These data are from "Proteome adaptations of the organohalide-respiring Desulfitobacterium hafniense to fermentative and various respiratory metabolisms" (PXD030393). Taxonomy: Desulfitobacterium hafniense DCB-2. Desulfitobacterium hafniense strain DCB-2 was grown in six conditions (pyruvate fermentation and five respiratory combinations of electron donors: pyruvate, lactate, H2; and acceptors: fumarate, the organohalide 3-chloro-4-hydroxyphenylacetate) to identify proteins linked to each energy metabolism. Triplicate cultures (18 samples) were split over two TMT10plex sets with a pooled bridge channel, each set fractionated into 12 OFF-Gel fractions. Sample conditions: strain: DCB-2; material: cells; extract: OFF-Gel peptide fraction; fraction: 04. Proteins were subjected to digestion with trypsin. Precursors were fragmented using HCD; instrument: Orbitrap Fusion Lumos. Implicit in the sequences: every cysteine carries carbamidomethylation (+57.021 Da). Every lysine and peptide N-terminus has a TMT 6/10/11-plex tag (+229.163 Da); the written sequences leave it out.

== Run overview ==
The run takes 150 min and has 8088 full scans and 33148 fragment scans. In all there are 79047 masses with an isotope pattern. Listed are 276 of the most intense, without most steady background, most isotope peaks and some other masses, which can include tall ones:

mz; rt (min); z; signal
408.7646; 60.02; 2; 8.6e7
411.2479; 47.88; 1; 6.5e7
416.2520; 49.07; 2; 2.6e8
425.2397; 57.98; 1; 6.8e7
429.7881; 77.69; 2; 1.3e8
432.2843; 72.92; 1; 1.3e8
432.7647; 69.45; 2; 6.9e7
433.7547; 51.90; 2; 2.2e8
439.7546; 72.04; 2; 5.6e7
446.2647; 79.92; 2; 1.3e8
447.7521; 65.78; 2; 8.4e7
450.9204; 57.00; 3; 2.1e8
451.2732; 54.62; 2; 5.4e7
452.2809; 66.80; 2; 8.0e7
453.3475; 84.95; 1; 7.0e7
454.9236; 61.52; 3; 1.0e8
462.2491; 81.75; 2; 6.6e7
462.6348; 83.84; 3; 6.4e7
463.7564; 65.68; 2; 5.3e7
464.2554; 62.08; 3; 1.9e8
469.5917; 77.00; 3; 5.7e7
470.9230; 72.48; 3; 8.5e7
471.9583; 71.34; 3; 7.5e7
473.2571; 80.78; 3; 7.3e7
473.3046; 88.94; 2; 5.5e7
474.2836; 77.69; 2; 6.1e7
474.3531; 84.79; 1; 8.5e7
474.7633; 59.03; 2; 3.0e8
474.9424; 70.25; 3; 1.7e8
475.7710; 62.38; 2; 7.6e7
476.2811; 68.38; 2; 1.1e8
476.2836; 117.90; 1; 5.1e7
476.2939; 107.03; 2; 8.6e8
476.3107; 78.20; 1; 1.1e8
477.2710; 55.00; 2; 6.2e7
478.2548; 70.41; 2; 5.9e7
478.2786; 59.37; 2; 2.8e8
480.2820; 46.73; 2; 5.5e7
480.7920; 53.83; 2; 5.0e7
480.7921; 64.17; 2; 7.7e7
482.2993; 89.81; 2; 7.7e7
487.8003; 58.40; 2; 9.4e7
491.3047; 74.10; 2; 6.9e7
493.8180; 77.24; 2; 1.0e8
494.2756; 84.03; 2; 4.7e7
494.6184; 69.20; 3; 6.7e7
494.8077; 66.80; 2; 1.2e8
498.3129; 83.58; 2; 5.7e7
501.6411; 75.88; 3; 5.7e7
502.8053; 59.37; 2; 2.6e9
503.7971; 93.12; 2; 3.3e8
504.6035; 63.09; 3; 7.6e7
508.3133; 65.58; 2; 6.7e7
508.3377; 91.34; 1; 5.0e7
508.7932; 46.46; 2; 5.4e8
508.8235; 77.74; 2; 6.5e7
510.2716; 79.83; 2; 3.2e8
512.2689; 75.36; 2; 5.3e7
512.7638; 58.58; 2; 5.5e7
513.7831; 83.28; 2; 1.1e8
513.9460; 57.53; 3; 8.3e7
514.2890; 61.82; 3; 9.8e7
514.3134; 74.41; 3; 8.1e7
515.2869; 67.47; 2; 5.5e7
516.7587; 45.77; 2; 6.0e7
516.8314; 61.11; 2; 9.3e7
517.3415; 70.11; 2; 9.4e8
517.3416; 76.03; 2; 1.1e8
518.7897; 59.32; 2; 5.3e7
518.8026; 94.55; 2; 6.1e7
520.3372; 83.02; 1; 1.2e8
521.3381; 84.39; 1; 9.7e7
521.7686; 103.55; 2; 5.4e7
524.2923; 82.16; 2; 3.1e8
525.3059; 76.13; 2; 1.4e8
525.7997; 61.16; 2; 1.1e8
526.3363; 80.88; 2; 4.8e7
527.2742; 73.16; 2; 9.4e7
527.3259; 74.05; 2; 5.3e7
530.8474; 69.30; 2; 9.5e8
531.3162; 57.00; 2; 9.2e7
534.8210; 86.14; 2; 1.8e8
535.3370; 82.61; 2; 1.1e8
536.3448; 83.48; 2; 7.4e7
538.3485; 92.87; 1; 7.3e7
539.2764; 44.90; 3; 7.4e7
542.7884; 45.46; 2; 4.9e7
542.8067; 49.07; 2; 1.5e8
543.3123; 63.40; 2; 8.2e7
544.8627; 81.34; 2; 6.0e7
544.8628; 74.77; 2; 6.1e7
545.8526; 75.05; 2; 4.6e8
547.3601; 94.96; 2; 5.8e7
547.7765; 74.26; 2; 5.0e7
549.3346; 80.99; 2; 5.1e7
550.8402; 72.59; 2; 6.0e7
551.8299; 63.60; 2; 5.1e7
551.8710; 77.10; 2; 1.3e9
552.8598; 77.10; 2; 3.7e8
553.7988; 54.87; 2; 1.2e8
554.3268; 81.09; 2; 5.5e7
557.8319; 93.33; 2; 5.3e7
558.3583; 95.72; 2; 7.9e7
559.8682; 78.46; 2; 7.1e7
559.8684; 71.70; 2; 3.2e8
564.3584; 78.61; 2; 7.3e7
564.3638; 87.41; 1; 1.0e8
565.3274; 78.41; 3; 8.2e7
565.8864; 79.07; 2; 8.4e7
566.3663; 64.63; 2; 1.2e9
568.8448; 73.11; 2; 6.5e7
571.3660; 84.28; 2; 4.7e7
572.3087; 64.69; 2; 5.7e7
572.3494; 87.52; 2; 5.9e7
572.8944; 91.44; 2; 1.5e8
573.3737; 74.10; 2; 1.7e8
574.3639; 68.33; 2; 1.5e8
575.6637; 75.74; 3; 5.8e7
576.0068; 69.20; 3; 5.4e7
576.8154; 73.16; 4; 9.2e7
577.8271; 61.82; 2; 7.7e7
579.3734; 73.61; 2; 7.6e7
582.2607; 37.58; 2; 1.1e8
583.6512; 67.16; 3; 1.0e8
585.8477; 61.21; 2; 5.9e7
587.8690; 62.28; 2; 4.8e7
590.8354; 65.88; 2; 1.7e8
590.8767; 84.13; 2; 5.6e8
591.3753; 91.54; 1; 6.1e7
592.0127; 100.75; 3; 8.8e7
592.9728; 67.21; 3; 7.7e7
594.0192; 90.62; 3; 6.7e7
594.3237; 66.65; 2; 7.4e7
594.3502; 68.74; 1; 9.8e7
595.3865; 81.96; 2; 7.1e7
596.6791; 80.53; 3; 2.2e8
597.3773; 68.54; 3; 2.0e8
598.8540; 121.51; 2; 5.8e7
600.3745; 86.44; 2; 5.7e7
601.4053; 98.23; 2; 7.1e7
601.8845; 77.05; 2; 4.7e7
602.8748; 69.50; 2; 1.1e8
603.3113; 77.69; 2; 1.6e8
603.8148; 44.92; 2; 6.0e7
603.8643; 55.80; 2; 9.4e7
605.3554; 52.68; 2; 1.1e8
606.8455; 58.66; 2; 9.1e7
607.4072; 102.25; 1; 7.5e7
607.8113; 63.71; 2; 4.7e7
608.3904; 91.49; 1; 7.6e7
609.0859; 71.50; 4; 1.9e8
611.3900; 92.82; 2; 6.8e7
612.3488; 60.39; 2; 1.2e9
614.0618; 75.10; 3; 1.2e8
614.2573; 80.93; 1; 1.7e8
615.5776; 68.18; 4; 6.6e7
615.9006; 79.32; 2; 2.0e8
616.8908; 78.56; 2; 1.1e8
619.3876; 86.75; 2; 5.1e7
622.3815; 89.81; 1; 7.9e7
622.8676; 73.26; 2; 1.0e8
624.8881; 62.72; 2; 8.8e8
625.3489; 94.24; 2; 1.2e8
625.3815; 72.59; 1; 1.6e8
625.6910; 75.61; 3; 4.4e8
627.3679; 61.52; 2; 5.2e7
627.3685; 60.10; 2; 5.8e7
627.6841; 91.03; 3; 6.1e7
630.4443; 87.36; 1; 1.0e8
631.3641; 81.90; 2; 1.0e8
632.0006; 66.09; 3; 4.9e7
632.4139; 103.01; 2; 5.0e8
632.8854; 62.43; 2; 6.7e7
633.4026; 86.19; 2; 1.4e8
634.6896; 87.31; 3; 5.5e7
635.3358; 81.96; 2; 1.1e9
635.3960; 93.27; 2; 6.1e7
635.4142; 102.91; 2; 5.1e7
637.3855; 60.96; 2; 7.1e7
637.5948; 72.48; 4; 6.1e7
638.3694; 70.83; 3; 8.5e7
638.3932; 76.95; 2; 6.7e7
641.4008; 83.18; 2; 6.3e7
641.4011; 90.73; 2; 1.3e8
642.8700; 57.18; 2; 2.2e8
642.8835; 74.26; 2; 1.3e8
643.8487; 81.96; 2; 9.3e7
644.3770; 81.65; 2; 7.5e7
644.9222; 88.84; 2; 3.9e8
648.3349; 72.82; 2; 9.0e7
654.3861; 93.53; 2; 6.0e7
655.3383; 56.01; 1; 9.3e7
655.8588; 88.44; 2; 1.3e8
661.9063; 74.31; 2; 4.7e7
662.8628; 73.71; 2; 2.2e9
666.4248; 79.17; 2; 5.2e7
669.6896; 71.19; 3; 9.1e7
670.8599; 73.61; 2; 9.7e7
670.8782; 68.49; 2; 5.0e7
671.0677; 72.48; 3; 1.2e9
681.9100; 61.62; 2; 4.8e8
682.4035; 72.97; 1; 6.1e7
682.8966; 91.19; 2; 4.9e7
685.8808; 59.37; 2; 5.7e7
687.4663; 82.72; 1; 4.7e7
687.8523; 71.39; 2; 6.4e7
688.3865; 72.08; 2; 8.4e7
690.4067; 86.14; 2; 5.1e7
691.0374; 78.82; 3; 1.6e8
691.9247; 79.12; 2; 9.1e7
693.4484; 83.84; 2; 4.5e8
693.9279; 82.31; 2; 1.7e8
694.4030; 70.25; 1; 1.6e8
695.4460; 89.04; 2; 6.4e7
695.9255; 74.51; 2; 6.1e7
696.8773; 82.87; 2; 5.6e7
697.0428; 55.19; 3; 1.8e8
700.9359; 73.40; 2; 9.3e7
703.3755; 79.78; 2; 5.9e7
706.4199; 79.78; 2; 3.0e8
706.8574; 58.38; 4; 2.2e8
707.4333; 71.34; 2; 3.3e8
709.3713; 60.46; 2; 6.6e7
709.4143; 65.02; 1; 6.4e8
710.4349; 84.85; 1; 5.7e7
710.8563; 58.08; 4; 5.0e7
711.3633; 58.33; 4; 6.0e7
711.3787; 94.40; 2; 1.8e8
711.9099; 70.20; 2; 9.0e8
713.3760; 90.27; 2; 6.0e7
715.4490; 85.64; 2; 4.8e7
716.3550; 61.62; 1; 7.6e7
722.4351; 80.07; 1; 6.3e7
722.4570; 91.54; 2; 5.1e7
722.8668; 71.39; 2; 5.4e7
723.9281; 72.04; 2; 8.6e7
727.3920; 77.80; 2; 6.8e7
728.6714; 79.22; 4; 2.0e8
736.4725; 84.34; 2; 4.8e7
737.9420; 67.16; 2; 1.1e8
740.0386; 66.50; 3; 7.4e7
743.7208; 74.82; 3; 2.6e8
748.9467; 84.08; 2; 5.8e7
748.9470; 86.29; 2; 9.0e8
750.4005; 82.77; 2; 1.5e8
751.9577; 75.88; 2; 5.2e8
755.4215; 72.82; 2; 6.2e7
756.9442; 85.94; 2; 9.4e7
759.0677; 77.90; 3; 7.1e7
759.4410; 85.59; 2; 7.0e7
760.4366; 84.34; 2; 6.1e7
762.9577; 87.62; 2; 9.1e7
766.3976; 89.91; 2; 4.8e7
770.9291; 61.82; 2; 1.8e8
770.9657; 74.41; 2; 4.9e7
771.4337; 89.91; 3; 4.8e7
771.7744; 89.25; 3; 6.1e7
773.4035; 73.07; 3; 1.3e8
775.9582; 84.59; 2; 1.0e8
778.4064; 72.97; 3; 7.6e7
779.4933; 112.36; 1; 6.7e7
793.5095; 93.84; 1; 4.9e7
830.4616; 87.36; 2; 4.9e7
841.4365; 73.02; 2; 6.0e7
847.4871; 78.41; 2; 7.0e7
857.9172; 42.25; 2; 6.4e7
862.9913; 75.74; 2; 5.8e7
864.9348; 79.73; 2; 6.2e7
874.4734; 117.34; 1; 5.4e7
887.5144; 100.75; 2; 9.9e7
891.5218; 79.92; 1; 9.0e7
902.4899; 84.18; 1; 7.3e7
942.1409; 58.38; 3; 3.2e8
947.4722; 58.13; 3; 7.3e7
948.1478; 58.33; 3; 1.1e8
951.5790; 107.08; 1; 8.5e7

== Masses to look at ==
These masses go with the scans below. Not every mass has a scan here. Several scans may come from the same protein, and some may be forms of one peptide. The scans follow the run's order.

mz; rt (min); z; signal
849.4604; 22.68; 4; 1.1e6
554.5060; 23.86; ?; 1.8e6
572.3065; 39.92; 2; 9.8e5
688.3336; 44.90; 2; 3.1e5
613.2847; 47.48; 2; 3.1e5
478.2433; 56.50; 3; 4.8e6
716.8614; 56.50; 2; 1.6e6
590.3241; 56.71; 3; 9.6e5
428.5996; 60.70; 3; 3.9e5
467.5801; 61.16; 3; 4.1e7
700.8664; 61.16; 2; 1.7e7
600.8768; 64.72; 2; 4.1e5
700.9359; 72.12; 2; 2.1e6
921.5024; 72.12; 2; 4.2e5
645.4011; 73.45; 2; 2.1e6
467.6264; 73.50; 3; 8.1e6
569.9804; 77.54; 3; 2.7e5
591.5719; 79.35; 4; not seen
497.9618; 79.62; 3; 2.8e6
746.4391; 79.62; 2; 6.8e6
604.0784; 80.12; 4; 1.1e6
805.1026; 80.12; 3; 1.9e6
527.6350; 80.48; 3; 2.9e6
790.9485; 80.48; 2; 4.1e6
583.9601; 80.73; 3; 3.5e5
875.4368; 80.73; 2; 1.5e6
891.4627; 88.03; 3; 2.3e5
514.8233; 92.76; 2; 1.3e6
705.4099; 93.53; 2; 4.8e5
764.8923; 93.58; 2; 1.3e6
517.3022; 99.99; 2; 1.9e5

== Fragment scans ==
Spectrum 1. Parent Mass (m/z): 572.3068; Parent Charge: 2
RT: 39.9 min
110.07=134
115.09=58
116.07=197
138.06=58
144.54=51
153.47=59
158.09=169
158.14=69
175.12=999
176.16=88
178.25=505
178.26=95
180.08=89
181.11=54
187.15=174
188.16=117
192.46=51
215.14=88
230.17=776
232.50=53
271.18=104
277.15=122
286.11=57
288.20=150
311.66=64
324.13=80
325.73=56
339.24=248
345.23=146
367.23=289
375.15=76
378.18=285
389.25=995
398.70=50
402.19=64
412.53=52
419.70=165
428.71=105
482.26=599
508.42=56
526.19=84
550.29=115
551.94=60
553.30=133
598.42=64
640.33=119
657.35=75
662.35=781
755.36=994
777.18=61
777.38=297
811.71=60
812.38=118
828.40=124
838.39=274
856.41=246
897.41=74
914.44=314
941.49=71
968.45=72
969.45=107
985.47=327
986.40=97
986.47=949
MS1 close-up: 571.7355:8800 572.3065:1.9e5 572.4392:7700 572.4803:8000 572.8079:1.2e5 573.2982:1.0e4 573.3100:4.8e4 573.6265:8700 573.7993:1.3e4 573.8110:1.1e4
Best match: HDASDTIR
Est. probability: 99%
Source protein: Alkyl hydroperoxide reductase C (Dhaf_0476, B8FTZ4)
What each peak is:
y1	175.12
y3	389.25
b5	755.36
y6	662.35
cleaved tag	230.17
b2	482.26
y7	777.38
b1	367.23
b5++	378.18
b6-H2O	838.39
a1	339.24
b6	856.41
int. TI-CO	187.15
y1-NH3	158.09
b6-H2O++	419.70
y2	288.20
imm(H)	110.07
b3	553.30
a6	828.40
b4	640.33
b6++	428.71
y2-NH3	271.18
int. TI	215.14
int. ASDT	375.15
b4-H2O++	311.66

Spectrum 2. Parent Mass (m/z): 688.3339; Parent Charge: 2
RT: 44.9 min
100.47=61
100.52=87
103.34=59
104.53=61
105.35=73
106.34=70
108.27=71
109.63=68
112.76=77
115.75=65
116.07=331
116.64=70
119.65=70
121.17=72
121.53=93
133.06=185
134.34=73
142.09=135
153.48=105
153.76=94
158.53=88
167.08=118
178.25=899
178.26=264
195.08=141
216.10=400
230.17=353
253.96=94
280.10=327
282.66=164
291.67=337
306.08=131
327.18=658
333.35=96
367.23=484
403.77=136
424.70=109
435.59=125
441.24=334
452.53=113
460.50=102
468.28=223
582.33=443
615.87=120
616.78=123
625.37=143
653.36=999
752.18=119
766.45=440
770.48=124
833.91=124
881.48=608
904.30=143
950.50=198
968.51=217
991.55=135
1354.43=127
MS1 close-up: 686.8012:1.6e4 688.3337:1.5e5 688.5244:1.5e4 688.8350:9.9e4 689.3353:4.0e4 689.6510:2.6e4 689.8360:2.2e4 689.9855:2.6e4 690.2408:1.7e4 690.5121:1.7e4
Best match: HTNALDSQM[+15.9949]N
Est. probability: 99%
Source protein: Molybdopterin oxidoreductase (Dhaf_1907, B8FQQ8)
What each peak is:
b4	653.36
b6	881.48
b1	367.23
b3	582.33
b5	766.45
y2-CH4SO	216.10
cleaved tag	230.17
b6++	441.24
y2	280.10
b2	468.28
b7	968.51
b7-H2O	950.50
y1	133.06
a4	625.37

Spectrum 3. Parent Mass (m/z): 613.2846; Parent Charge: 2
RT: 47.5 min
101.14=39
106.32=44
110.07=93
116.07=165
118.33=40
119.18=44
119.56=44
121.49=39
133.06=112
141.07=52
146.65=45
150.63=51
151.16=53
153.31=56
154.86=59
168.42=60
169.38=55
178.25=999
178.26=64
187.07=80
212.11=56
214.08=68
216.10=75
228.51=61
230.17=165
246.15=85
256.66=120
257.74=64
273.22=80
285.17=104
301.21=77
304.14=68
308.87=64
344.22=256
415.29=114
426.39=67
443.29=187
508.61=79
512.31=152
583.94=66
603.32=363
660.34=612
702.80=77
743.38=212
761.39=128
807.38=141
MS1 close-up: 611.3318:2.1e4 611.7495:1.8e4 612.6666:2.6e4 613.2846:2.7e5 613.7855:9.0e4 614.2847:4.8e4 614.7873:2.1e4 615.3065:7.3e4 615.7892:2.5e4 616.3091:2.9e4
Best match: NVCGM[+15.9949]TNAN
Est. probability: 99%
Source protein: CTP synthase (pyrG, Q24MK9)
What each peak is:
b4	660.34
b3	603.32
b1	344.22
b5-CH4SO	743.38
b2	443.29
cleaved tag	230.17
b5	807.38
a2	415.29
y1	133.06
y2-NH3	187.07

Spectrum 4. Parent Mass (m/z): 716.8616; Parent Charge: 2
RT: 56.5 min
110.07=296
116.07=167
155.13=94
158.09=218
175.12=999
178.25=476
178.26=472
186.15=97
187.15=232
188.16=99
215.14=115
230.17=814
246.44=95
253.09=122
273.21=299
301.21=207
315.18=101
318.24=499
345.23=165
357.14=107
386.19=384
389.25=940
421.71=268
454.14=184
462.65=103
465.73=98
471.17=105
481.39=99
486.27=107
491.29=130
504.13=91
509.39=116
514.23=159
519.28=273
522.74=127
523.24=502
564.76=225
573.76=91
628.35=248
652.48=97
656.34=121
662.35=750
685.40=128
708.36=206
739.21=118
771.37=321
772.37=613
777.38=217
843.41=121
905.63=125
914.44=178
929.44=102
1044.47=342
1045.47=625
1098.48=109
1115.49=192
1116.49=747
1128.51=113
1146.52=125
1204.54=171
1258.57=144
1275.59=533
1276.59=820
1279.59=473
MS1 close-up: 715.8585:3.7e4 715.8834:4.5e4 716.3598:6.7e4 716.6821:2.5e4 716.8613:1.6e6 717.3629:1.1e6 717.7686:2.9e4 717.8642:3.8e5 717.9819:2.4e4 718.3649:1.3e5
Against scan 1, the neutral mass is about 289.11 Da heavier. Recurring here: scan 1's y1, y3, y6 and y7. Moved by the same mass, divided by the ion's charge: that scan's b1 to 656.34 (b3 here), b2 to 771.37 (b4 here), b4 to 929.44 (b6 here), b5 to 1044.47 (b7 here), b5++ to 522.74 (b7++ here).
Best match: AW[+31.9898]HDASDTIR
Est. probability: 90%
Source protein: Alkyl hydroperoxide reductase C (Dhaf_0476, B8FTZ4)
What each peak is:
y1	175.12
y3	389.25
cleaved tag	230.17
y6	662.35
b7	1044.47
b4	771.37
a1	273.21
imm(H)	110.07
b2	519.28
b5++	421.71
a3	628.35
y1-NH3	158.09
y7	777.38
b1	301.21
y9-NH3	1115.49
y8	914.44
a2	491.29
b7++	522.74
b3	656.34
y4-H2O	486.27
b6	929.44

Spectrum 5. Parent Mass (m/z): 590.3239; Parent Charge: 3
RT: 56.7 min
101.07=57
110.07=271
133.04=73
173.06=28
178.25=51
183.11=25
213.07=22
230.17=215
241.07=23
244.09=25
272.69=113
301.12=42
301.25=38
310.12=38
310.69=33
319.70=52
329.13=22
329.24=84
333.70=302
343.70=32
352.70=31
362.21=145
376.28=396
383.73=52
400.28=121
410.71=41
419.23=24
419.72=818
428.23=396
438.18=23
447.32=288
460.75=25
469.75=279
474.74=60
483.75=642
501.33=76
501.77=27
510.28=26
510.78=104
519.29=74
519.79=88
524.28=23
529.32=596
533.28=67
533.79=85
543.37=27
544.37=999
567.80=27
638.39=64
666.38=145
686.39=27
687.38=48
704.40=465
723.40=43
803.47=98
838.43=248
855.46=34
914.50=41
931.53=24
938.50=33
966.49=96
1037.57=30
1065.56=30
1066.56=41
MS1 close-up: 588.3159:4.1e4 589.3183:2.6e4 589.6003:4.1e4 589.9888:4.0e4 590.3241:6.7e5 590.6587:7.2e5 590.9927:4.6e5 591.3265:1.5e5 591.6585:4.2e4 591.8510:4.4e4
Best match: VAEHGDQVCPAK
Est. probability: 99%
Source protein: Alkyl hydroperoxide reductase C (Dhaf_0476, B8FTZ4)
What each peak is:
y3	544.37
b6++	419.72
b7++	483.75
b3	529.32
y4	704.40
y1	376.28
b4++	333.70
y2	447.32
imm(H)	110.07
b6	838.43
cleaved tag	230.17
b4	666.38
b5++	362.21
b2	400.28
y3++	272.69
y5	803.47
b7	966.49
b8++ iso1	533.79
b1	329.24
a3	501.33
imm(C(cam))	133.04
b8++	533.28
a4	638.39
b7-H2O++	474.74
imm(Q)	101.07
y4-NH3	687.38
b5	723.40
int. GDQ	301.12
b6-H2O++	410.71
y6-NH3	914.50
int. HGD	310.12
a1	301.25
a7	938.50
y4++	352.70
a8	1037.57
b8	1065.56
int. GD	173.06
y4-H2O	686.39
int. DQ	244.09
y6	931.53
int. HGDQ	438.18
b8-H2O++	524.28
int. CPA	329.13

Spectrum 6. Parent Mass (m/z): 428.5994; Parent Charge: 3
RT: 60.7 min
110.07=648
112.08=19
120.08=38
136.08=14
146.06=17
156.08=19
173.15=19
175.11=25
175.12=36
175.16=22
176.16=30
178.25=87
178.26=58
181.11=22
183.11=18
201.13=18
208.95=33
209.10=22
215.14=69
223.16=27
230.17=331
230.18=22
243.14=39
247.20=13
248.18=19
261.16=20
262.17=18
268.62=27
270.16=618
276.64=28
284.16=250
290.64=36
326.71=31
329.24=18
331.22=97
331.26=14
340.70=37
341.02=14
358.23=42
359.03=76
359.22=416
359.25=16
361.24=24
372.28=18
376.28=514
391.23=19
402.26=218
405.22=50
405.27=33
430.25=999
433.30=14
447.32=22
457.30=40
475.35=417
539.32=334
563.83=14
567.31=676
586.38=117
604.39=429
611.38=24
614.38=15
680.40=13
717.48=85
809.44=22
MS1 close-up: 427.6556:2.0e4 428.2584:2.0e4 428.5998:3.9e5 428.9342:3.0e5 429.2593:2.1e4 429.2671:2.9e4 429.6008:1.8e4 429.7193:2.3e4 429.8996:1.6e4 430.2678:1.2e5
Best match: EAHIEVK
Est. probability: 99%
Source protein: Uncharacterized protein (Dhaf_4679, B8FXS5)
What each peak is:
b2	430.25
b3	567.31
imm(H)	110.07
y1	376.28
y3	604.39
y2	475.35
b1	359.22
a3	539.32
cleaved tag	230.17
b3++	284.16
a2	402.26
y3-H2O	586.38
a1	331.22
y4	717.48
int. IE-CO	215.14
b5++	405.22
int. IE	243.14
b4++	340.70
int. AH-CO	181.11
b5	809.44
int. AH	209.10
y1-NH3	359.25
b4	680.40

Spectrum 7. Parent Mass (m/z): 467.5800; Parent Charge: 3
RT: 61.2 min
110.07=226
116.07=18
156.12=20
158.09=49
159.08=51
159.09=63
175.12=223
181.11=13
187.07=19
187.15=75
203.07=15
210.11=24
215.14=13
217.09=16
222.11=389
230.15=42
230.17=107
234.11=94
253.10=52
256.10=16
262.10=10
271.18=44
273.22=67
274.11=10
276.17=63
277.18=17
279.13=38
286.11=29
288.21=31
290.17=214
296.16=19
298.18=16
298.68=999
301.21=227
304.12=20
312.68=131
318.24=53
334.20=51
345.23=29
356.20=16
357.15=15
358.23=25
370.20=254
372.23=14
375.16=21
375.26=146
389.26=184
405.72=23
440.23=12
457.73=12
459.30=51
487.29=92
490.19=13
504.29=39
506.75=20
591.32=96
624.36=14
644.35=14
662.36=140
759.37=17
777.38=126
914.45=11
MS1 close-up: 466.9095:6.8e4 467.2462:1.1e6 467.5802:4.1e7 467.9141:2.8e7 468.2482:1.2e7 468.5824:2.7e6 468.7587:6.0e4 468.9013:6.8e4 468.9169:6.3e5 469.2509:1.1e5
Against scan 4, this peptide measures about 31.99 Da lighter. Shared peaks include scan 4's b1, y1, y3, y6, y7 and y8. Moved by the same mass, divided by the ion's charge: that scan's b2 to 487.29, b3 to 624.36, b5++ to 405.72, b7++ to 506.75.
Best match: AWHDASDTIR
Est. probability: 99%
Source protein: Alkyl hydroperoxide reductase C (Dhaf_0476, B8FTZ4)
What each peak is:
b4++	370.20
b1	301.21
imm(H)	110.07
y1	175.12
y3	389.26
y6	662.36
b3++	312.68
y7	777.38
cleaved tag	230.17
y5	591.32
b2	487.29
int. TI-CO	187.15
a1	273.22
imm(W)	159.09
int. HD	253.10
a2	459.30
int. AS	159.08
y1-NH3	158.09
y2-NH3	271.18
y4	504.29
y2	288.21
int. SDT-H2O	286.11
b5++	405.72
int. ASDT	375.16
int. SDT	304.12
b7++	506.75
int. DA	187.07
y7-H2O	759.37
int. DT	217.09
int. DAS-H2O	256.10
int. SD	203.07
y6-H2O	644.35
y3-NH3	372.23
b3	624.36
int. TI	215.14
b6-H2O++	440.23
y8++	457.73
y8	914.45
int. DAS	274.11

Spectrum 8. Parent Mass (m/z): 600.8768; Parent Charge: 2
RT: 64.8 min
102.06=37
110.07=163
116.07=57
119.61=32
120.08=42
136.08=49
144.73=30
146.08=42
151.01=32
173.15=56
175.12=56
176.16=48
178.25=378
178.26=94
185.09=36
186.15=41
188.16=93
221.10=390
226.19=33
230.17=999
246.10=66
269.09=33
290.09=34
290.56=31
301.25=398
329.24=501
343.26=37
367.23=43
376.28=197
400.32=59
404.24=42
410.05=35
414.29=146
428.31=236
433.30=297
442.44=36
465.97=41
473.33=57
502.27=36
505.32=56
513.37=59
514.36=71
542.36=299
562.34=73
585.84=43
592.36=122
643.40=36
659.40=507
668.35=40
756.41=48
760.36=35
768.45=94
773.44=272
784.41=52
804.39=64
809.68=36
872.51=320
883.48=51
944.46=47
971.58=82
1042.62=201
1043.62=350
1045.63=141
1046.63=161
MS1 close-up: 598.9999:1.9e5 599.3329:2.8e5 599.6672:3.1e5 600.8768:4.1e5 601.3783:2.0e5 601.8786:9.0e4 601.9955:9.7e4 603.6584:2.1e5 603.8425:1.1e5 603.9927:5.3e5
Best match: VVNPEGK
Est. probability: 99%
Source protein: Alkyl hydroperoxide reductase C (Dhaf_0476, B8FTZ4)
What each peak is:
cleaved tag	230.17
y4	659.40
b1	329.24
a1	301.25
y6	872.51
b3	542.36
y2	433.30
y5	773.44
b2	428.31
y1	376.28
precursor-NH3++	592.36
b5	768.45
y3	562.34
a3	514.36
a2	400.32
y5-NH3	756.41
imm(E)	102.06

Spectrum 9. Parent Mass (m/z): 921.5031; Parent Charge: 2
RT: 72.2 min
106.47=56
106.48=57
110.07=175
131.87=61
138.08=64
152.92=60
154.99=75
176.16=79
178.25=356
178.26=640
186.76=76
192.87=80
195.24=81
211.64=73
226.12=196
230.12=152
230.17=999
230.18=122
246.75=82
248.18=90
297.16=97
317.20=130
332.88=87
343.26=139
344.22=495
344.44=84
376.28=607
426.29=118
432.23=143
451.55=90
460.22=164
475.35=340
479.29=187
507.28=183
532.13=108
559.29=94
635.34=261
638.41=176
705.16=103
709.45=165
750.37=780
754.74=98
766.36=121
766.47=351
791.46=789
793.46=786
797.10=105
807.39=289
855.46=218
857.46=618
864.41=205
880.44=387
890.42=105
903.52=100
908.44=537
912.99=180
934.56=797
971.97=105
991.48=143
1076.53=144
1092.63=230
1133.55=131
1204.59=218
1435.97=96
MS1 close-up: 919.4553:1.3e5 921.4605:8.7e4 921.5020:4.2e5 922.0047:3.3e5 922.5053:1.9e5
Best match: NYQDGTPAGAYVK
Est. probability: 99%
Source protein: Nitroreductase (Dhaf_1183, B8G126)
What each peak is:
cleaved tag	230.17
y7	934.56
b4	750.37
y1	376.28
b6	908.44
b1	344.22
a6	880.44
y5	766.47
y2	475.35
b5	807.39
b3	635.34
y9	1092.63
b10	1204.59
int. PAG	226.12
a2	479.29
b2	507.28
precursor-NH3++	912.99
y3	638.41
y4	709.45
int. PAGAY	460.22
b8	1076.53
b9	1133.55
b6-H2O	890.42
int. PAGA	297.16
int. PAGAYV	559.29

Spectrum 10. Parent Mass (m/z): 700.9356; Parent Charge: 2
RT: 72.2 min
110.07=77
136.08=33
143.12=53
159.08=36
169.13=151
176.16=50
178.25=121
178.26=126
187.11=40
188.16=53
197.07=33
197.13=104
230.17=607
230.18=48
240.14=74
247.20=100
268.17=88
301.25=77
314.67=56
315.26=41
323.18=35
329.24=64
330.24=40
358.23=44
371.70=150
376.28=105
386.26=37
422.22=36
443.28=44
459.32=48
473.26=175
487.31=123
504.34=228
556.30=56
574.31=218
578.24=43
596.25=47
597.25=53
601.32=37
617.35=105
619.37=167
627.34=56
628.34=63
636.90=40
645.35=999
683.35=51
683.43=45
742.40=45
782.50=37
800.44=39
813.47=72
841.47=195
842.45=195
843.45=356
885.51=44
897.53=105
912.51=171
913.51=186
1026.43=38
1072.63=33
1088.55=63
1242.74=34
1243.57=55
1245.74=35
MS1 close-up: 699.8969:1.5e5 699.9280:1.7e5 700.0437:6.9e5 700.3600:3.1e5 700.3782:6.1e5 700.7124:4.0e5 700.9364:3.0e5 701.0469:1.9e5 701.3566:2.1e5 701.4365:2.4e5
Best match: VGTPVVDGAK
Est. probability: 99%
Source protein: Large ribosomal subunit protein bL21 (rplU, B8FUS3)
What each peak is:
cleaved tag	230.17
y3	504.34
y4	619.37
b3	487.31
y1	376.28
b7	897.53
a1	301.25
b1	329.24
a3	459.32
b5	683.43
b6	782.50
b2	386.26
y9	1072.63

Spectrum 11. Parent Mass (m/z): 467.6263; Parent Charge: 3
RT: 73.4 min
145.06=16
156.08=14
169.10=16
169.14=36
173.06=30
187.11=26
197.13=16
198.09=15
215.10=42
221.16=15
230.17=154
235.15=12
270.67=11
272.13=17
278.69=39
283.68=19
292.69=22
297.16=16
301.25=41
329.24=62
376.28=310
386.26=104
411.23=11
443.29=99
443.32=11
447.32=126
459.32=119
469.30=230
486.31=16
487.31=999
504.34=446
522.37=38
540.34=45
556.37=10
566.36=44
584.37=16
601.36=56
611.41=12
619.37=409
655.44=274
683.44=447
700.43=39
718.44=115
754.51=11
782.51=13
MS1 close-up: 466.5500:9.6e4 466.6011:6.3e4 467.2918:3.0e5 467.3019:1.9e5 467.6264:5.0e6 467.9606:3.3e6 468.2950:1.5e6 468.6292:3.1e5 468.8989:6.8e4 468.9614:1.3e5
The same neutral mass as scan 10, at another charge. The peaks in common include that scan's b1, b2, b3, b5, b6, y1, y3 and y4.
Best match: VGTPVVDGAK
Est. probability: 99%
Source protein: Large ribosomal subunit protein bL21 (rplU, B8FUS3)
What each peak is:
b3	487.31
b5	683.44
y3	504.34
y4	619.37
y1	376.28
a5	655.44
b3-H2O	469.30
cleaved tag	230.17
y2	447.32
a3	459.32
y5	718.44
b2	386.26
b1	329.24
y4-H2O	601.36
b4-H2O	566.36
int. VD	215.10
a1	301.25
y5-H2O	700.43
int. PV-CO	169.14
int. DG	173.06
int. VD-CO	187.11
int. VDG	272.13
int. PV	197.13
int. DG-CO	145.06
b4	584.37
b6	782.51
int. PVVD	411.23
a6	754.51
a4	556.37

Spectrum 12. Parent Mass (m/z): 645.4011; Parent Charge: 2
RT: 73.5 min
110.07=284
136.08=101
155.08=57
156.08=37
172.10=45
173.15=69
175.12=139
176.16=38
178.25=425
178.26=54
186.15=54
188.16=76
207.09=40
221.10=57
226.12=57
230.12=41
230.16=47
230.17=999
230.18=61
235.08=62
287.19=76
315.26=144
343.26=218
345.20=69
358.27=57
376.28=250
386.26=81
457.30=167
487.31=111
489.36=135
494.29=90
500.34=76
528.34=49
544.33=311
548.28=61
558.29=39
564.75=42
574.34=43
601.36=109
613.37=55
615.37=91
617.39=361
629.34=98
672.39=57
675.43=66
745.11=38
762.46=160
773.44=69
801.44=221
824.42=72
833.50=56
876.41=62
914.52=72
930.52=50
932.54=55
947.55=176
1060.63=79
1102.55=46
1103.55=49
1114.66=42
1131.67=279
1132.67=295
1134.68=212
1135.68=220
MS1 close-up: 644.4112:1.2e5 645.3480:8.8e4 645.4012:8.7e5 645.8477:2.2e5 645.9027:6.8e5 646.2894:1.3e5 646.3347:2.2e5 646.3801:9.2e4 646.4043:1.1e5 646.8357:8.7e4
Best match: LNASGELK
Est. probability: 99%
Source protein: CTP synthase (pyrG, Q24MK9)
What each peak is:
cleaved tag	230.17
y1	376.28
b6	801.44
b1	343.26
y7	947.55
b2	457.30
y5	762.46
a1	315.26
y2	489.36
b4	615.37
a3	500.34
b7	914.52
a6	773.44
y4	675.43
y1-H2O	358.27
b5	672.39
y6	833.50
y7-NH3	930.52
b3	528.34

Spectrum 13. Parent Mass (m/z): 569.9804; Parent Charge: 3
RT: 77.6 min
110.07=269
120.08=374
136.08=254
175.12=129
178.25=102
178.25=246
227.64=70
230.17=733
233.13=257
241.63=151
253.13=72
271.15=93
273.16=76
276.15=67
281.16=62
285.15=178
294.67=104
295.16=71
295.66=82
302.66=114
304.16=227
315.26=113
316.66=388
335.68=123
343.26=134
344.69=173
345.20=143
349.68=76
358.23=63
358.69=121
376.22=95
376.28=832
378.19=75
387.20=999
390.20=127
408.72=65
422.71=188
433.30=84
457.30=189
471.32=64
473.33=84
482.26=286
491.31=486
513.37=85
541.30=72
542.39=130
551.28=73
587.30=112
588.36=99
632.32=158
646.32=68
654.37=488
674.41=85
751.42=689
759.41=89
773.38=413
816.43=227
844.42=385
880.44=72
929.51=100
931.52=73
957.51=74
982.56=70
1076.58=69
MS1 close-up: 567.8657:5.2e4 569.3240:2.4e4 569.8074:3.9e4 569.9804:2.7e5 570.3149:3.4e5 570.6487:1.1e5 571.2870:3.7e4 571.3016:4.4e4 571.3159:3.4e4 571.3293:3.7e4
Best match: DHSFGALPYDK
Est. probability: 99%
Source protein: Cytochrome C family protein (Dhaf_3639, B8FQW9)
What each peak is:
b5++	387.20
y1	376.28
cleaved tag	230.17
y4	751.42
y3	654.37
y2	491.31
b5	773.38
b6	844.42
imm(F)	120.08
b2	482.26
imm(H)	110.07
imm(Y)	136.08
a6	816.43
b6++	422.71
b3++	285.15
b2++	241.63
b1	345.20
b4++	358.69
a7	929.51
y4++	376.22
b4-H2O++	349.68
b5-H2O++	378.19
b7	957.51
b3-H2O	551.28
a3	541.30
b3-H2O++	276.15

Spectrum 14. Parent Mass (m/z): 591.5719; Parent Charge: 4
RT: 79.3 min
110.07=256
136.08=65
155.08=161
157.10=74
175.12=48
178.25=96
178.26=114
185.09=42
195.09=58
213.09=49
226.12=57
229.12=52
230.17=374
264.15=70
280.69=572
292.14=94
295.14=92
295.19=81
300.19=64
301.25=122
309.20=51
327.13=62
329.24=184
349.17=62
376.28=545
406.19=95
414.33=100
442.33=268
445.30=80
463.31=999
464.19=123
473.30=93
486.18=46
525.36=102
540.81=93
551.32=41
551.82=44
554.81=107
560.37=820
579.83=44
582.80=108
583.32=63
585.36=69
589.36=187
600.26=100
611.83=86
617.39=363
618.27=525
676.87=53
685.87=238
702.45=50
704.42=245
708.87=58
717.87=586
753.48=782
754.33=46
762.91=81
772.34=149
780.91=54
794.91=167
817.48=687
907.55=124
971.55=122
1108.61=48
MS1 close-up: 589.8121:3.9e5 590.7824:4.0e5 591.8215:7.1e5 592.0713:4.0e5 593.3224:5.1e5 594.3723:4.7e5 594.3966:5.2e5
Best match: VIM[+15.9949]LDPGHGGPDPGASGPSK
Est. probability: 99%
Source protein: N-acetylmuramoyl-L-alanine amidase (Dhaf_2674, B8FW88)
What each peak is:
y2	463.31
y3	560.37
b5-CH4SO	753.48
b5	817.48
b12++	717.87
y3++	280.69
y1	376.28
cleaved tag	230.17
y4	617.39
b2	442.33
imm(H)	110.07
y5	704.42
b3	589.36
b1	329.24
b14++	794.91
int. PG	155.08
b7-CH4SO	907.55
b7	971.55
a1	301.25
b8++	554.81
b3-CH4SO	525.36
a2	414.33
int. PGHGG	406.19
int. PGH	292.14
b10++	611.83
y2-H2O	445.30
int. PS-CO	157.10
y4-H2O++	300.19
b9++	583.32
int. PGHG	349.17
int. GGPD	327.13
int. GH	195.09
b12-H2O++	708.87
int. PGA	226.12
int. LD	229.12
y4++	309.20
b4	702.45
int. DP	213.09
b8	1108.61
int. PS	185.09

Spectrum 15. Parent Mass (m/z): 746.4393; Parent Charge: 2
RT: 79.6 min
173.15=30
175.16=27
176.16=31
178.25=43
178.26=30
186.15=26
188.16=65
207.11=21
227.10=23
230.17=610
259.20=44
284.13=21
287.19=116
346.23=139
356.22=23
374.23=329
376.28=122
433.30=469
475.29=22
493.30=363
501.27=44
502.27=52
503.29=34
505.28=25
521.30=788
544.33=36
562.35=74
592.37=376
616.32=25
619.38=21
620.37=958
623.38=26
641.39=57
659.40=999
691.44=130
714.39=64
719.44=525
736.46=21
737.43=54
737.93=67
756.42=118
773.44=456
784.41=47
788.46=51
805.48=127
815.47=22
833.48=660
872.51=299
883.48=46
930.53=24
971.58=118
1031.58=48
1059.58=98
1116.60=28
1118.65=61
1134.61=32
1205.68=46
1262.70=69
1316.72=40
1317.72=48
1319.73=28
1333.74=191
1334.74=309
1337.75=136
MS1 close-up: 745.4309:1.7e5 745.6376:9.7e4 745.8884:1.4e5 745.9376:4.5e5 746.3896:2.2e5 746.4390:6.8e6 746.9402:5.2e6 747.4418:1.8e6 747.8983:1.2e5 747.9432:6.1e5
Relative to scan 8, this peptide measures about 291.12 Da heavier. The peaks in common include that scan's y1, y2, y3, y4, y5 and y6. Shifted by that mass: that scan's b1 to 620.37 (b4 here), b2 to 719.44 (b5 here), b3 to 833.48 (b6 here), b5 to 1059.58 (b8 here).
Best match: GSFVVNPEGK
Est. probability: 99%
Source protein: Alkyl hydroperoxide reductase C (Dhaf_0476, B8FTZ4)
What each peak is:
y4	659.40
b4	620.37
b3	521.30
b6	833.48
cleaved tag	230.17
b5	719.44
y2	433.30
y5	773.44
a4	592.37
a3	493.30
b2	374.23
y6	872.51
a2	346.23
a5	691.44
a6	805.48
y1	376.28
y5-NH3	756.42
y7	971.58
b1	287.19
b8	1059.58
y3	562.35
precursor-NH3++	737.93
y8	1118.65
y4-H2O	641.39
precursor-H2O++	737.43
a8	1031.58
y9	1205.68
a1	259.20
y3-H2O	544.33
b3-H2O	503.29
b9	1116.60
b7	930.53
int. PE	227.10
b2-H2O	356.22
b6-H2O	815.47
int. PEG	284.13

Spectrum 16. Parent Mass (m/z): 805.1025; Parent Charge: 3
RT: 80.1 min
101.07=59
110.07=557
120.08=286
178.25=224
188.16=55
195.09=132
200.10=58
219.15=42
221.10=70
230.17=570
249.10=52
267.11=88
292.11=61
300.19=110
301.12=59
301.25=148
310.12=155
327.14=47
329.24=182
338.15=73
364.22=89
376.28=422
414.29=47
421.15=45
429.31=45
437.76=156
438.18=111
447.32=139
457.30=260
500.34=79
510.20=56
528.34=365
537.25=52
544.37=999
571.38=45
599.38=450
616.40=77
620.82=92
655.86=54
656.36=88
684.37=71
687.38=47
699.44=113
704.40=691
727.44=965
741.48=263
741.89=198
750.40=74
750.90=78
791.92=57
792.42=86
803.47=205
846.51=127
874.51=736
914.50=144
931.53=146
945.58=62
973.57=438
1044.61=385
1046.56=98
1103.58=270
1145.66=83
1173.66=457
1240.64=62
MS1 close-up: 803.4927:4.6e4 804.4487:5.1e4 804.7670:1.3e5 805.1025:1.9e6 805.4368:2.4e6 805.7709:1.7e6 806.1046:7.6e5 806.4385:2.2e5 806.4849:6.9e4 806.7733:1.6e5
Relative to scan 5, this peptide measures about 644.34 Da heavier. Shared peaks include scan 5's b1, y1, y2, y3, y4, y5 and y6. Moved by the same mass, divided by the ion's charge: that scan's b2 to 1044.61 (b8 here), b3 to 1173.66 (b9 here), b4++ to 655.86 (b10++ here), b5++ to 684.37 (b11++ here), b6++ to 741.89 (b12++ here).
Best match: VQAAQFVAEHGDQVCPAK
Est. probability: 99%
Source protein: Alkyl hydroperoxide reductase C (Dhaf_0476, B8FTZ4)
What each peak is:
y3	544.37
b5	727.44
b6	874.51
y4	704.40
cleaved tag	230.17
imm(H)	110.07
b9	1173.66
b4	599.38
b7	973.57
y1	376.28
b8	1044.61
b3	528.34
imm(F)	120.08
y8	1103.58
b2	457.30
y5	803.47
b12++	741.89
b1	329.24
int. HGD	310.12
a1	301.25
y6	931.53
y6-NH3	914.50
y2	447.32
int. HG	195.09
a6	846.51
a5	699.44
int. HGDQ	438.18
y7	1046.56
y9++	620.82
int. EH	267.11
a9	1145.66
a3	500.34
int. AEH	338.15
b11++	684.37
y9	1240.64
a7	945.58
imm(Q)	101.07
int. GDQ	301.12
int. QA	200.10
b10++	655.86
int. EH-H2O	249.10
y4-NH3	687.38
a2	429.31
a4	571.38

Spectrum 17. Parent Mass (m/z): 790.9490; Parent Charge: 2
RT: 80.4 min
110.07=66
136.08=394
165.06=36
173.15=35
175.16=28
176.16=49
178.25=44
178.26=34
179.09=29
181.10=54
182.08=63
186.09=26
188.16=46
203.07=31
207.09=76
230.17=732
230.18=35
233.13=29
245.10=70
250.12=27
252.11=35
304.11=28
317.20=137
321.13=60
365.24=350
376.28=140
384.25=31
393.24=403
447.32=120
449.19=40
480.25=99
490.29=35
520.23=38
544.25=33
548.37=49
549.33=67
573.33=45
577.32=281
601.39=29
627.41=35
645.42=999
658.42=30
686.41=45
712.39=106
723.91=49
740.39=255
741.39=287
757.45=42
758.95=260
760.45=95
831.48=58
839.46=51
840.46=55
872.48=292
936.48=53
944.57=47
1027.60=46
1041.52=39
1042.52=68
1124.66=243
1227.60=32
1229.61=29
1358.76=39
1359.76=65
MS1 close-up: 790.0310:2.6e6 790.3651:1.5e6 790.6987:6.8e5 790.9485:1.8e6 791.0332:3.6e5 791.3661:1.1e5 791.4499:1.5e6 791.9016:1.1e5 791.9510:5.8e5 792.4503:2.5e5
Best match: YPM[+15.9949]LADPTAK
Est. probability: 99%
Source protein: Alkyl hydroperoxide reductase C (Dhaf_0476, B8FTZ4)
What each peak is:
y4	645.42
cleaved tag	230.17
b1	393.24
imm(Y)	136.08
a1	365.24
b6-CH4SO	872.48
precursor-CH4SO++	758.95
y9-CH4SO	1124.66
y1	376.28
y2	447.32
y5	760.45
y6	831.48
b6	936.48
y3	548.37
y7	944.57
y8-CH4SO	1027.60
b4-CH4SO	686.41
b3-CH4SO	573.33
b5-CH4SO	757.45
b2	490.29
y4-H2O	627.41
int. PM[+15.9949]LAD	544.25

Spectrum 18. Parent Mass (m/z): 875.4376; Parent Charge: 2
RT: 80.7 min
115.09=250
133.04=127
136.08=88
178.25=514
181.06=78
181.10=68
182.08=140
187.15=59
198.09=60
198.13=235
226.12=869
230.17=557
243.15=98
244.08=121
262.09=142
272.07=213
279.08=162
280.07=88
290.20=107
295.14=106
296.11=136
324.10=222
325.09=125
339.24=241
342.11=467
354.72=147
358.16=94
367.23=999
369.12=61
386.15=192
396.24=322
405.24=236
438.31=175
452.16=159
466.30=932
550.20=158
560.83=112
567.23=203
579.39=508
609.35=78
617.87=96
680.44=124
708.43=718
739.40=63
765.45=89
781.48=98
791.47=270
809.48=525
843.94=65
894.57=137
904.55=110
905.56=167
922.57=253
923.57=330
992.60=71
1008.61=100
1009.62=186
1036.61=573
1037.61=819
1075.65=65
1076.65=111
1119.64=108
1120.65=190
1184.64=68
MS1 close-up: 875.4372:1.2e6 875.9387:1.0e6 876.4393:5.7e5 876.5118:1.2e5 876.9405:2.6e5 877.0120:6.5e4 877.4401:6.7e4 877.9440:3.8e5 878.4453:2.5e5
Best match: HVLETLNM[+15.9949]PQCY
Est. probability: 99%
Source protein: Methyltransferase FkbM family (Dhaf_4179, B8FTU5)
What each peak is:
b1	367.23
b2	466.30
int. PQ	226.12
b4	708.43
b7	1036.61
cleaved tag	230.17
b5	809.48
b3	579.39
y2	342.11
b5-H2O	791.47
b6	922.57
a1	339.24
int. PQ-CO	198.13
y2-H2O	324.10
y4	567.23
int. PQC	386.15
a2	438.31
y3-H2O	452.16
y4-NH3	550.20
int. NM[+15.9949]	262.09
y1	182.08
a6	894.57
imm(C(cam))	133.04
a4	680.44
b6-H2O	904.55
b8-CH4SO	1119.64
a7	1008.61
a5	781.48
imm(Y)	136.08

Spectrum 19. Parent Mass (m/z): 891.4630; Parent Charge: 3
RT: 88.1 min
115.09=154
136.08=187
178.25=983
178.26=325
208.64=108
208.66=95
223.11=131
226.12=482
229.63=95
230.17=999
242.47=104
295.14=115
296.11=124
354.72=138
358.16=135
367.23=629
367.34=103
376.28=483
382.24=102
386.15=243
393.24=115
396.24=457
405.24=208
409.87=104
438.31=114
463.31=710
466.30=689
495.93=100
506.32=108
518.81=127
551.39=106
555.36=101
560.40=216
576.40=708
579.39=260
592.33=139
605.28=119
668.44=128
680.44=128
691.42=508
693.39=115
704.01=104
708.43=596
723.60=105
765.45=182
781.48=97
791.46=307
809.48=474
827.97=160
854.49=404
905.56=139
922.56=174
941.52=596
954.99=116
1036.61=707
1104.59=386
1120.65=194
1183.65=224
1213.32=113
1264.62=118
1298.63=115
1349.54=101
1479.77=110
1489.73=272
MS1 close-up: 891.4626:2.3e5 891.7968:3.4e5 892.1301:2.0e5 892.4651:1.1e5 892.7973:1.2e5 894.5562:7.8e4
Against scan 18, the neutral mass is about 922.51 Da heavier. Recurring here: that scan's b1, b2, b3, b4, b5, b6 and b7. Moved by the same mass: scan 18's y1 to 1104.59 (y7 here), y2 to 1264.62 (y8 here), y4 to 1489.73 (y10 here).
Best match: HVLETLNM[+15.9949]PQCYSYDLSK
Est. probability: 99%
Source protein: Methyltransferase FkbM family (Dhaf_4179, B8FTU5)
What each peak is:
cleaved tag	230.17
y2	463.31
y3	576.40
b7	1036.61
b2	466.30
b1	367.23
y6	941.52
b4	708.43
y4	691.42
y1	376.28
int. PQ	226.12
b5	809.48
b5-H2O++	396.24
y5	854.49
y7	1104.59
b5-H2O	791.46
y10	1489.73
b3	579.39
int. PQC	386.15
b8	1183.65
b5++	405.24
imm(Y)	136.08
b6	922.56
b8++	592.33
b4++	354.72
a4	680.44
b7++	518.81
y8	1264.62
a2	438.31
a3	551.39
a5	781.48

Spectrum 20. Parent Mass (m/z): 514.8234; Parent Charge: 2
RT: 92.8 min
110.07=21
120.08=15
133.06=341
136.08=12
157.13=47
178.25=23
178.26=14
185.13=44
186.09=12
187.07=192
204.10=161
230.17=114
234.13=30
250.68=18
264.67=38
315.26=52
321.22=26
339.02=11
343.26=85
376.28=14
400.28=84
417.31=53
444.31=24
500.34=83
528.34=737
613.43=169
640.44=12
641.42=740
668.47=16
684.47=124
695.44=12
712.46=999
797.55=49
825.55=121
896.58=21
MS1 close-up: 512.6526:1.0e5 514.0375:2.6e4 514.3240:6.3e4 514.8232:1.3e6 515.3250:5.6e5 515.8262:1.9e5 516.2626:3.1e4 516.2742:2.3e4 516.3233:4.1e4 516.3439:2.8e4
Best match: ANIIAIAN
Est. probability: 99%
Source protein: Sporulation initiation inhibitor protein Soj (Dhaf_4954, B8G0L0)
What each peak is:
b5	712.46
b4	641.42
b3	528.34
y1	133.06
y2-NH3	187.07
a4	613.43
y2	204.10
a5	684.47
b6	825.55
cleaved tag	230.17
a3	500.34
a6	797.55
int. IA-CO	157.13
int. IA	185.13
b7	896.58
b5-NH3	695.44
y2-H2O	186.09

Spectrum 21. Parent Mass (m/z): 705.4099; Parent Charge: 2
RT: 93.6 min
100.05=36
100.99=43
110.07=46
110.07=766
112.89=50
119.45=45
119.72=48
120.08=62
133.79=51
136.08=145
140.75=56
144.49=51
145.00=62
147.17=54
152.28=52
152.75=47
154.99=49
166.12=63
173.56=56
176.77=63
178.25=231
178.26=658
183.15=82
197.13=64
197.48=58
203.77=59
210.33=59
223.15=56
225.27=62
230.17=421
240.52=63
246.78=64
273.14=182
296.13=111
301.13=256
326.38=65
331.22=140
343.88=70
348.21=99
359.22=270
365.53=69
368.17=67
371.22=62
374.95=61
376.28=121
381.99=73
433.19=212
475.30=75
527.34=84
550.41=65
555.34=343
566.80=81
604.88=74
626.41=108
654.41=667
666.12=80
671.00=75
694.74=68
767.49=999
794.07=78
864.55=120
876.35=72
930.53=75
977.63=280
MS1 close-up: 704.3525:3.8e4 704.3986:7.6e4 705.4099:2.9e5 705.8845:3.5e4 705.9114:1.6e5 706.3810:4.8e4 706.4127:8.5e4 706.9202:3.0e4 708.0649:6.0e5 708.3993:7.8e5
Best match: EPVVLPIHYN
Est. probability: 99%
Source protein: CRISPR-associated endoribonuclease (Dhaf_3942, B8FSG8)
What each peak is:
b5	767.49
imm(H)	110.07
b4	654.41
cleaved tag	230.17
b3	555.34
b7	977.63
b1	359.22
int. HY	301.13
y3	433.19
int. HY-CO	273.14
imm(Y)	136.08
a1	331.22
b6	864.55
y2	296.13
a4	626.41
int. PIH	348.21
a3	527.34
int. PV	197.13

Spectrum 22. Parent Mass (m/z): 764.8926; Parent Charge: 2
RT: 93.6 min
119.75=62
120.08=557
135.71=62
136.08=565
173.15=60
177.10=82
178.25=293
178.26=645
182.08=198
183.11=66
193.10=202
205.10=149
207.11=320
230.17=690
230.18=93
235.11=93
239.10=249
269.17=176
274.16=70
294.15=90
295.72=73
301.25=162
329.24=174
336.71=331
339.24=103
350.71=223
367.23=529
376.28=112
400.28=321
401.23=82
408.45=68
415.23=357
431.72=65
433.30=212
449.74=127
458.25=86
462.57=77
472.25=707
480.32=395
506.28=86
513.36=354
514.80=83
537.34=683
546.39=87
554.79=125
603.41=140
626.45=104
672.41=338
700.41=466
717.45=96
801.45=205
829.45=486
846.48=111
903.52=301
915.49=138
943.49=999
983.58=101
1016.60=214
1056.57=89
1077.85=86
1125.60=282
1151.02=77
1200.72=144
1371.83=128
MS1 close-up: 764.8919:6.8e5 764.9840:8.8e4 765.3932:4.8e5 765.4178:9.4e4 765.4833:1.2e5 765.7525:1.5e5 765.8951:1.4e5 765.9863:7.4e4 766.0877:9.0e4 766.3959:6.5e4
Best match: HLGYENISFGY
Est. probability: 99%
Source protein: Methyltransferase FkbM family (Dhaf_4179, B8FTU5)
What each peak is:
b6	943.49
b6++	472.25
cleaved tag	230.17
b3	537.34
imm(Y)	136.08
imm(F)	120.08
b1	367.23
b5	829.45
b4	700.41
b2	480.32
b5++	415.23
a4	672.41
int. SF-CO	207.11
b8-H2O	1125.60
y2	239.10
a5	801.45
y1	182.08
int. FG	205.10
a6	915.49
a1	339.24
int. SF	235.11
b7	1056.57
int. FG-CO	177.10

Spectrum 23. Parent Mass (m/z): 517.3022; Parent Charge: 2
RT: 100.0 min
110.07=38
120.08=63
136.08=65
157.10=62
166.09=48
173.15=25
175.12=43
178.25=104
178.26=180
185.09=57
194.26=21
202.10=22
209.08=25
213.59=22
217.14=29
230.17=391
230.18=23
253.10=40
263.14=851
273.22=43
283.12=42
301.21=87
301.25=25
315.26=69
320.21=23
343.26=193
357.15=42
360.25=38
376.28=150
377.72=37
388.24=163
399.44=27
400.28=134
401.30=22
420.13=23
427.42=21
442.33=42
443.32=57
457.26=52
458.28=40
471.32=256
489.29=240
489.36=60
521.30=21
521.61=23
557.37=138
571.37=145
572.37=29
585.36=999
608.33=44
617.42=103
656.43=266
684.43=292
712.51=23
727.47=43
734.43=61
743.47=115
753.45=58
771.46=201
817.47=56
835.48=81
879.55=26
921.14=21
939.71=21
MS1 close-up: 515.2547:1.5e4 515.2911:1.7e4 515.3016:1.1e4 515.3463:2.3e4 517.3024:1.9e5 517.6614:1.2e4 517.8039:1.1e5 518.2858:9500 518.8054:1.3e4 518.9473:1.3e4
Best match: LGANVSPF
Est. probability: 99%
Source protein: Molybdopterin oxidoreductase (Dhaf_1907, B8FQQ8)
What each peak is:
b4	585.36
y2	263.14
cleaved tag	230.17
b5	684.43
a5	656.43
b3	471.32
b6	771.46
b1	343.26
a4	557.37
b2	400.28
a6	743.47
a1	315.26
imm(F)	120.08
int. SP-CO	157.10
b6-H2O	753.45
int. SP	185.09
a3	443.32
y1	166.09

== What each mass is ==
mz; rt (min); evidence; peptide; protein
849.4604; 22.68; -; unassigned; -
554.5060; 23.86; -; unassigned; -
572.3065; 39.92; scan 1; HDASDTIR; Alkyl hydroperoxide reductase C (B8FTZ4)
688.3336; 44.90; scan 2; HTNALDSQM[+15.9949]N; Molybdopterin oxidoreductase (B8FQQ8)
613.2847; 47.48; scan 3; NVCGM[+15.9949]TNAN; pyrG
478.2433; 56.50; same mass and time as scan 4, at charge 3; AW[+31.9898]HDASDTIR; Alkyl hydroperoxide reductase C (B8FTZ4)
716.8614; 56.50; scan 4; AW[+31.9898]HDASDTIR; Alkyl hydroperoxide reductase C (B8FTZ4)
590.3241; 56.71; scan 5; VAEHGDQVCPAK; Alkyl hydroperoxide reductase C (B8FTZ4)
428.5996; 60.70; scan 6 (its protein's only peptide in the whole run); EAHIEVK; Uncharacterized protein (B8FXS5) (rests on one peptide)
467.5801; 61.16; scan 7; AWHDASDTIR; Alkyl hydroperoxide reductase C (B8FTZ4)
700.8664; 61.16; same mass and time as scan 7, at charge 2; AWHDASDTIR; Alkyl hydroperoxide reductase C (B8FTZ4)
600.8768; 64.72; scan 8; VVNPEGK; Alkyl hydroperoxide reductase C (B8FTZ4)
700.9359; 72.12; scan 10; VGTPVVDGAK; rplU
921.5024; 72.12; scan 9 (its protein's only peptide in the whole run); NYQDGTPAGAYVK; Nitroreductase (B8G126) (rests on one peptide)
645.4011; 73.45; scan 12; LNASGELK; pyrG
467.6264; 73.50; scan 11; VGTPVVDGAK; rplU
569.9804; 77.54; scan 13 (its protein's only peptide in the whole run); DHSFGALPYDK; Cytochrome C family protein (B8FQW9) (rests on one peptide)
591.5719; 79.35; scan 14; VIM[+15.9949]LDPGHGGPDPGASGPSK; N-acetylmuramoyl-L-alanine amidase (B8FW88)
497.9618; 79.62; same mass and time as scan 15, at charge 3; GSFVVNPEGK; Alkyl hydroperoxide reductase C (B8FTZ4)
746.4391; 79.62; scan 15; GSFVVNPEGK; Alkyl hydroperoxide reductase C (B8FTZ4)
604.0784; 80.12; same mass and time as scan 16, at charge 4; VQAAQFVAEHGDQVCPAK; Alkyl hydroperoxide reductase C (B8FTZ4)
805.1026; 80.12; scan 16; VQAAQFVAEHGDQVCPAK; Alkyl hydroperoxide reductase C (B8FTZ4)
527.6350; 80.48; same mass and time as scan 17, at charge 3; YPM[+15.9949]LADPTAK; Alkyl hydroperoxide reductase C (B8FTZ4)
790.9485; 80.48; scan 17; YPM[+15.9949]LADPTAK; Alkyl hydroperoxide reductase C (B8FTZ4)
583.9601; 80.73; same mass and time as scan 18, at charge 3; HVLETLNM[+15.9949]PQCY; Methyltransferase FkbM family (B8FTU5)
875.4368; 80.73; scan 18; HVLETLNM[+15.9949]PQCY; Methyltransferase FkbM family (B8FTU5)
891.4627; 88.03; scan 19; HVLETLNM[+15.9949]PQCYSYDLSK; Methyltransferase FkbM family (B8FTU5)
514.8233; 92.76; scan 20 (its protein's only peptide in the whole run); ANIIAIAN; Sporulation initiation inhibitor protein Soj (B8G0L0) (rests on one peptide)
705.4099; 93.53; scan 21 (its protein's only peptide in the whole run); EPVVLPIHYN; CRISPR-associated endoribonuclease (B8FSG8) (rests on one peptide)
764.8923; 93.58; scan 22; HLGYENISFGY; Methyltransferase FkbM family (B8FTU5)
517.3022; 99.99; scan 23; LGANVSPF; Molybdopterin oxidoreductase (B8FQQ8)

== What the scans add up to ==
- Scans 1, 4, 5, 7, 8, 15, 16 and 17: 7 peptides of Alkyl hydroperoxide reductase C (Dhaf_0476, B8FTZ4). These scans cover residues 81-90, 94-103, 121-130 and 152-169 of its 187 residues.
- Scans 2 and 23: 2 peptides of Molybdopterin oxidoreductase (Dhaf_1907, B8FQQ8). These scans cover residues 377-386 and 402-409 of its 794 residues.
- Scans 3 and 12: 2 peptides of CTP synthase (pyrG, Q24MK9). These scans cover residues 181-188 and 394-402 of its 532 residues.
- Scans 18, 19 and 22: 3 peptides of Methyltransferase FkbM family (Dhaf_4179, B8FTU5). These scans cover residues 9-26 and 117-127 of its 397 residues.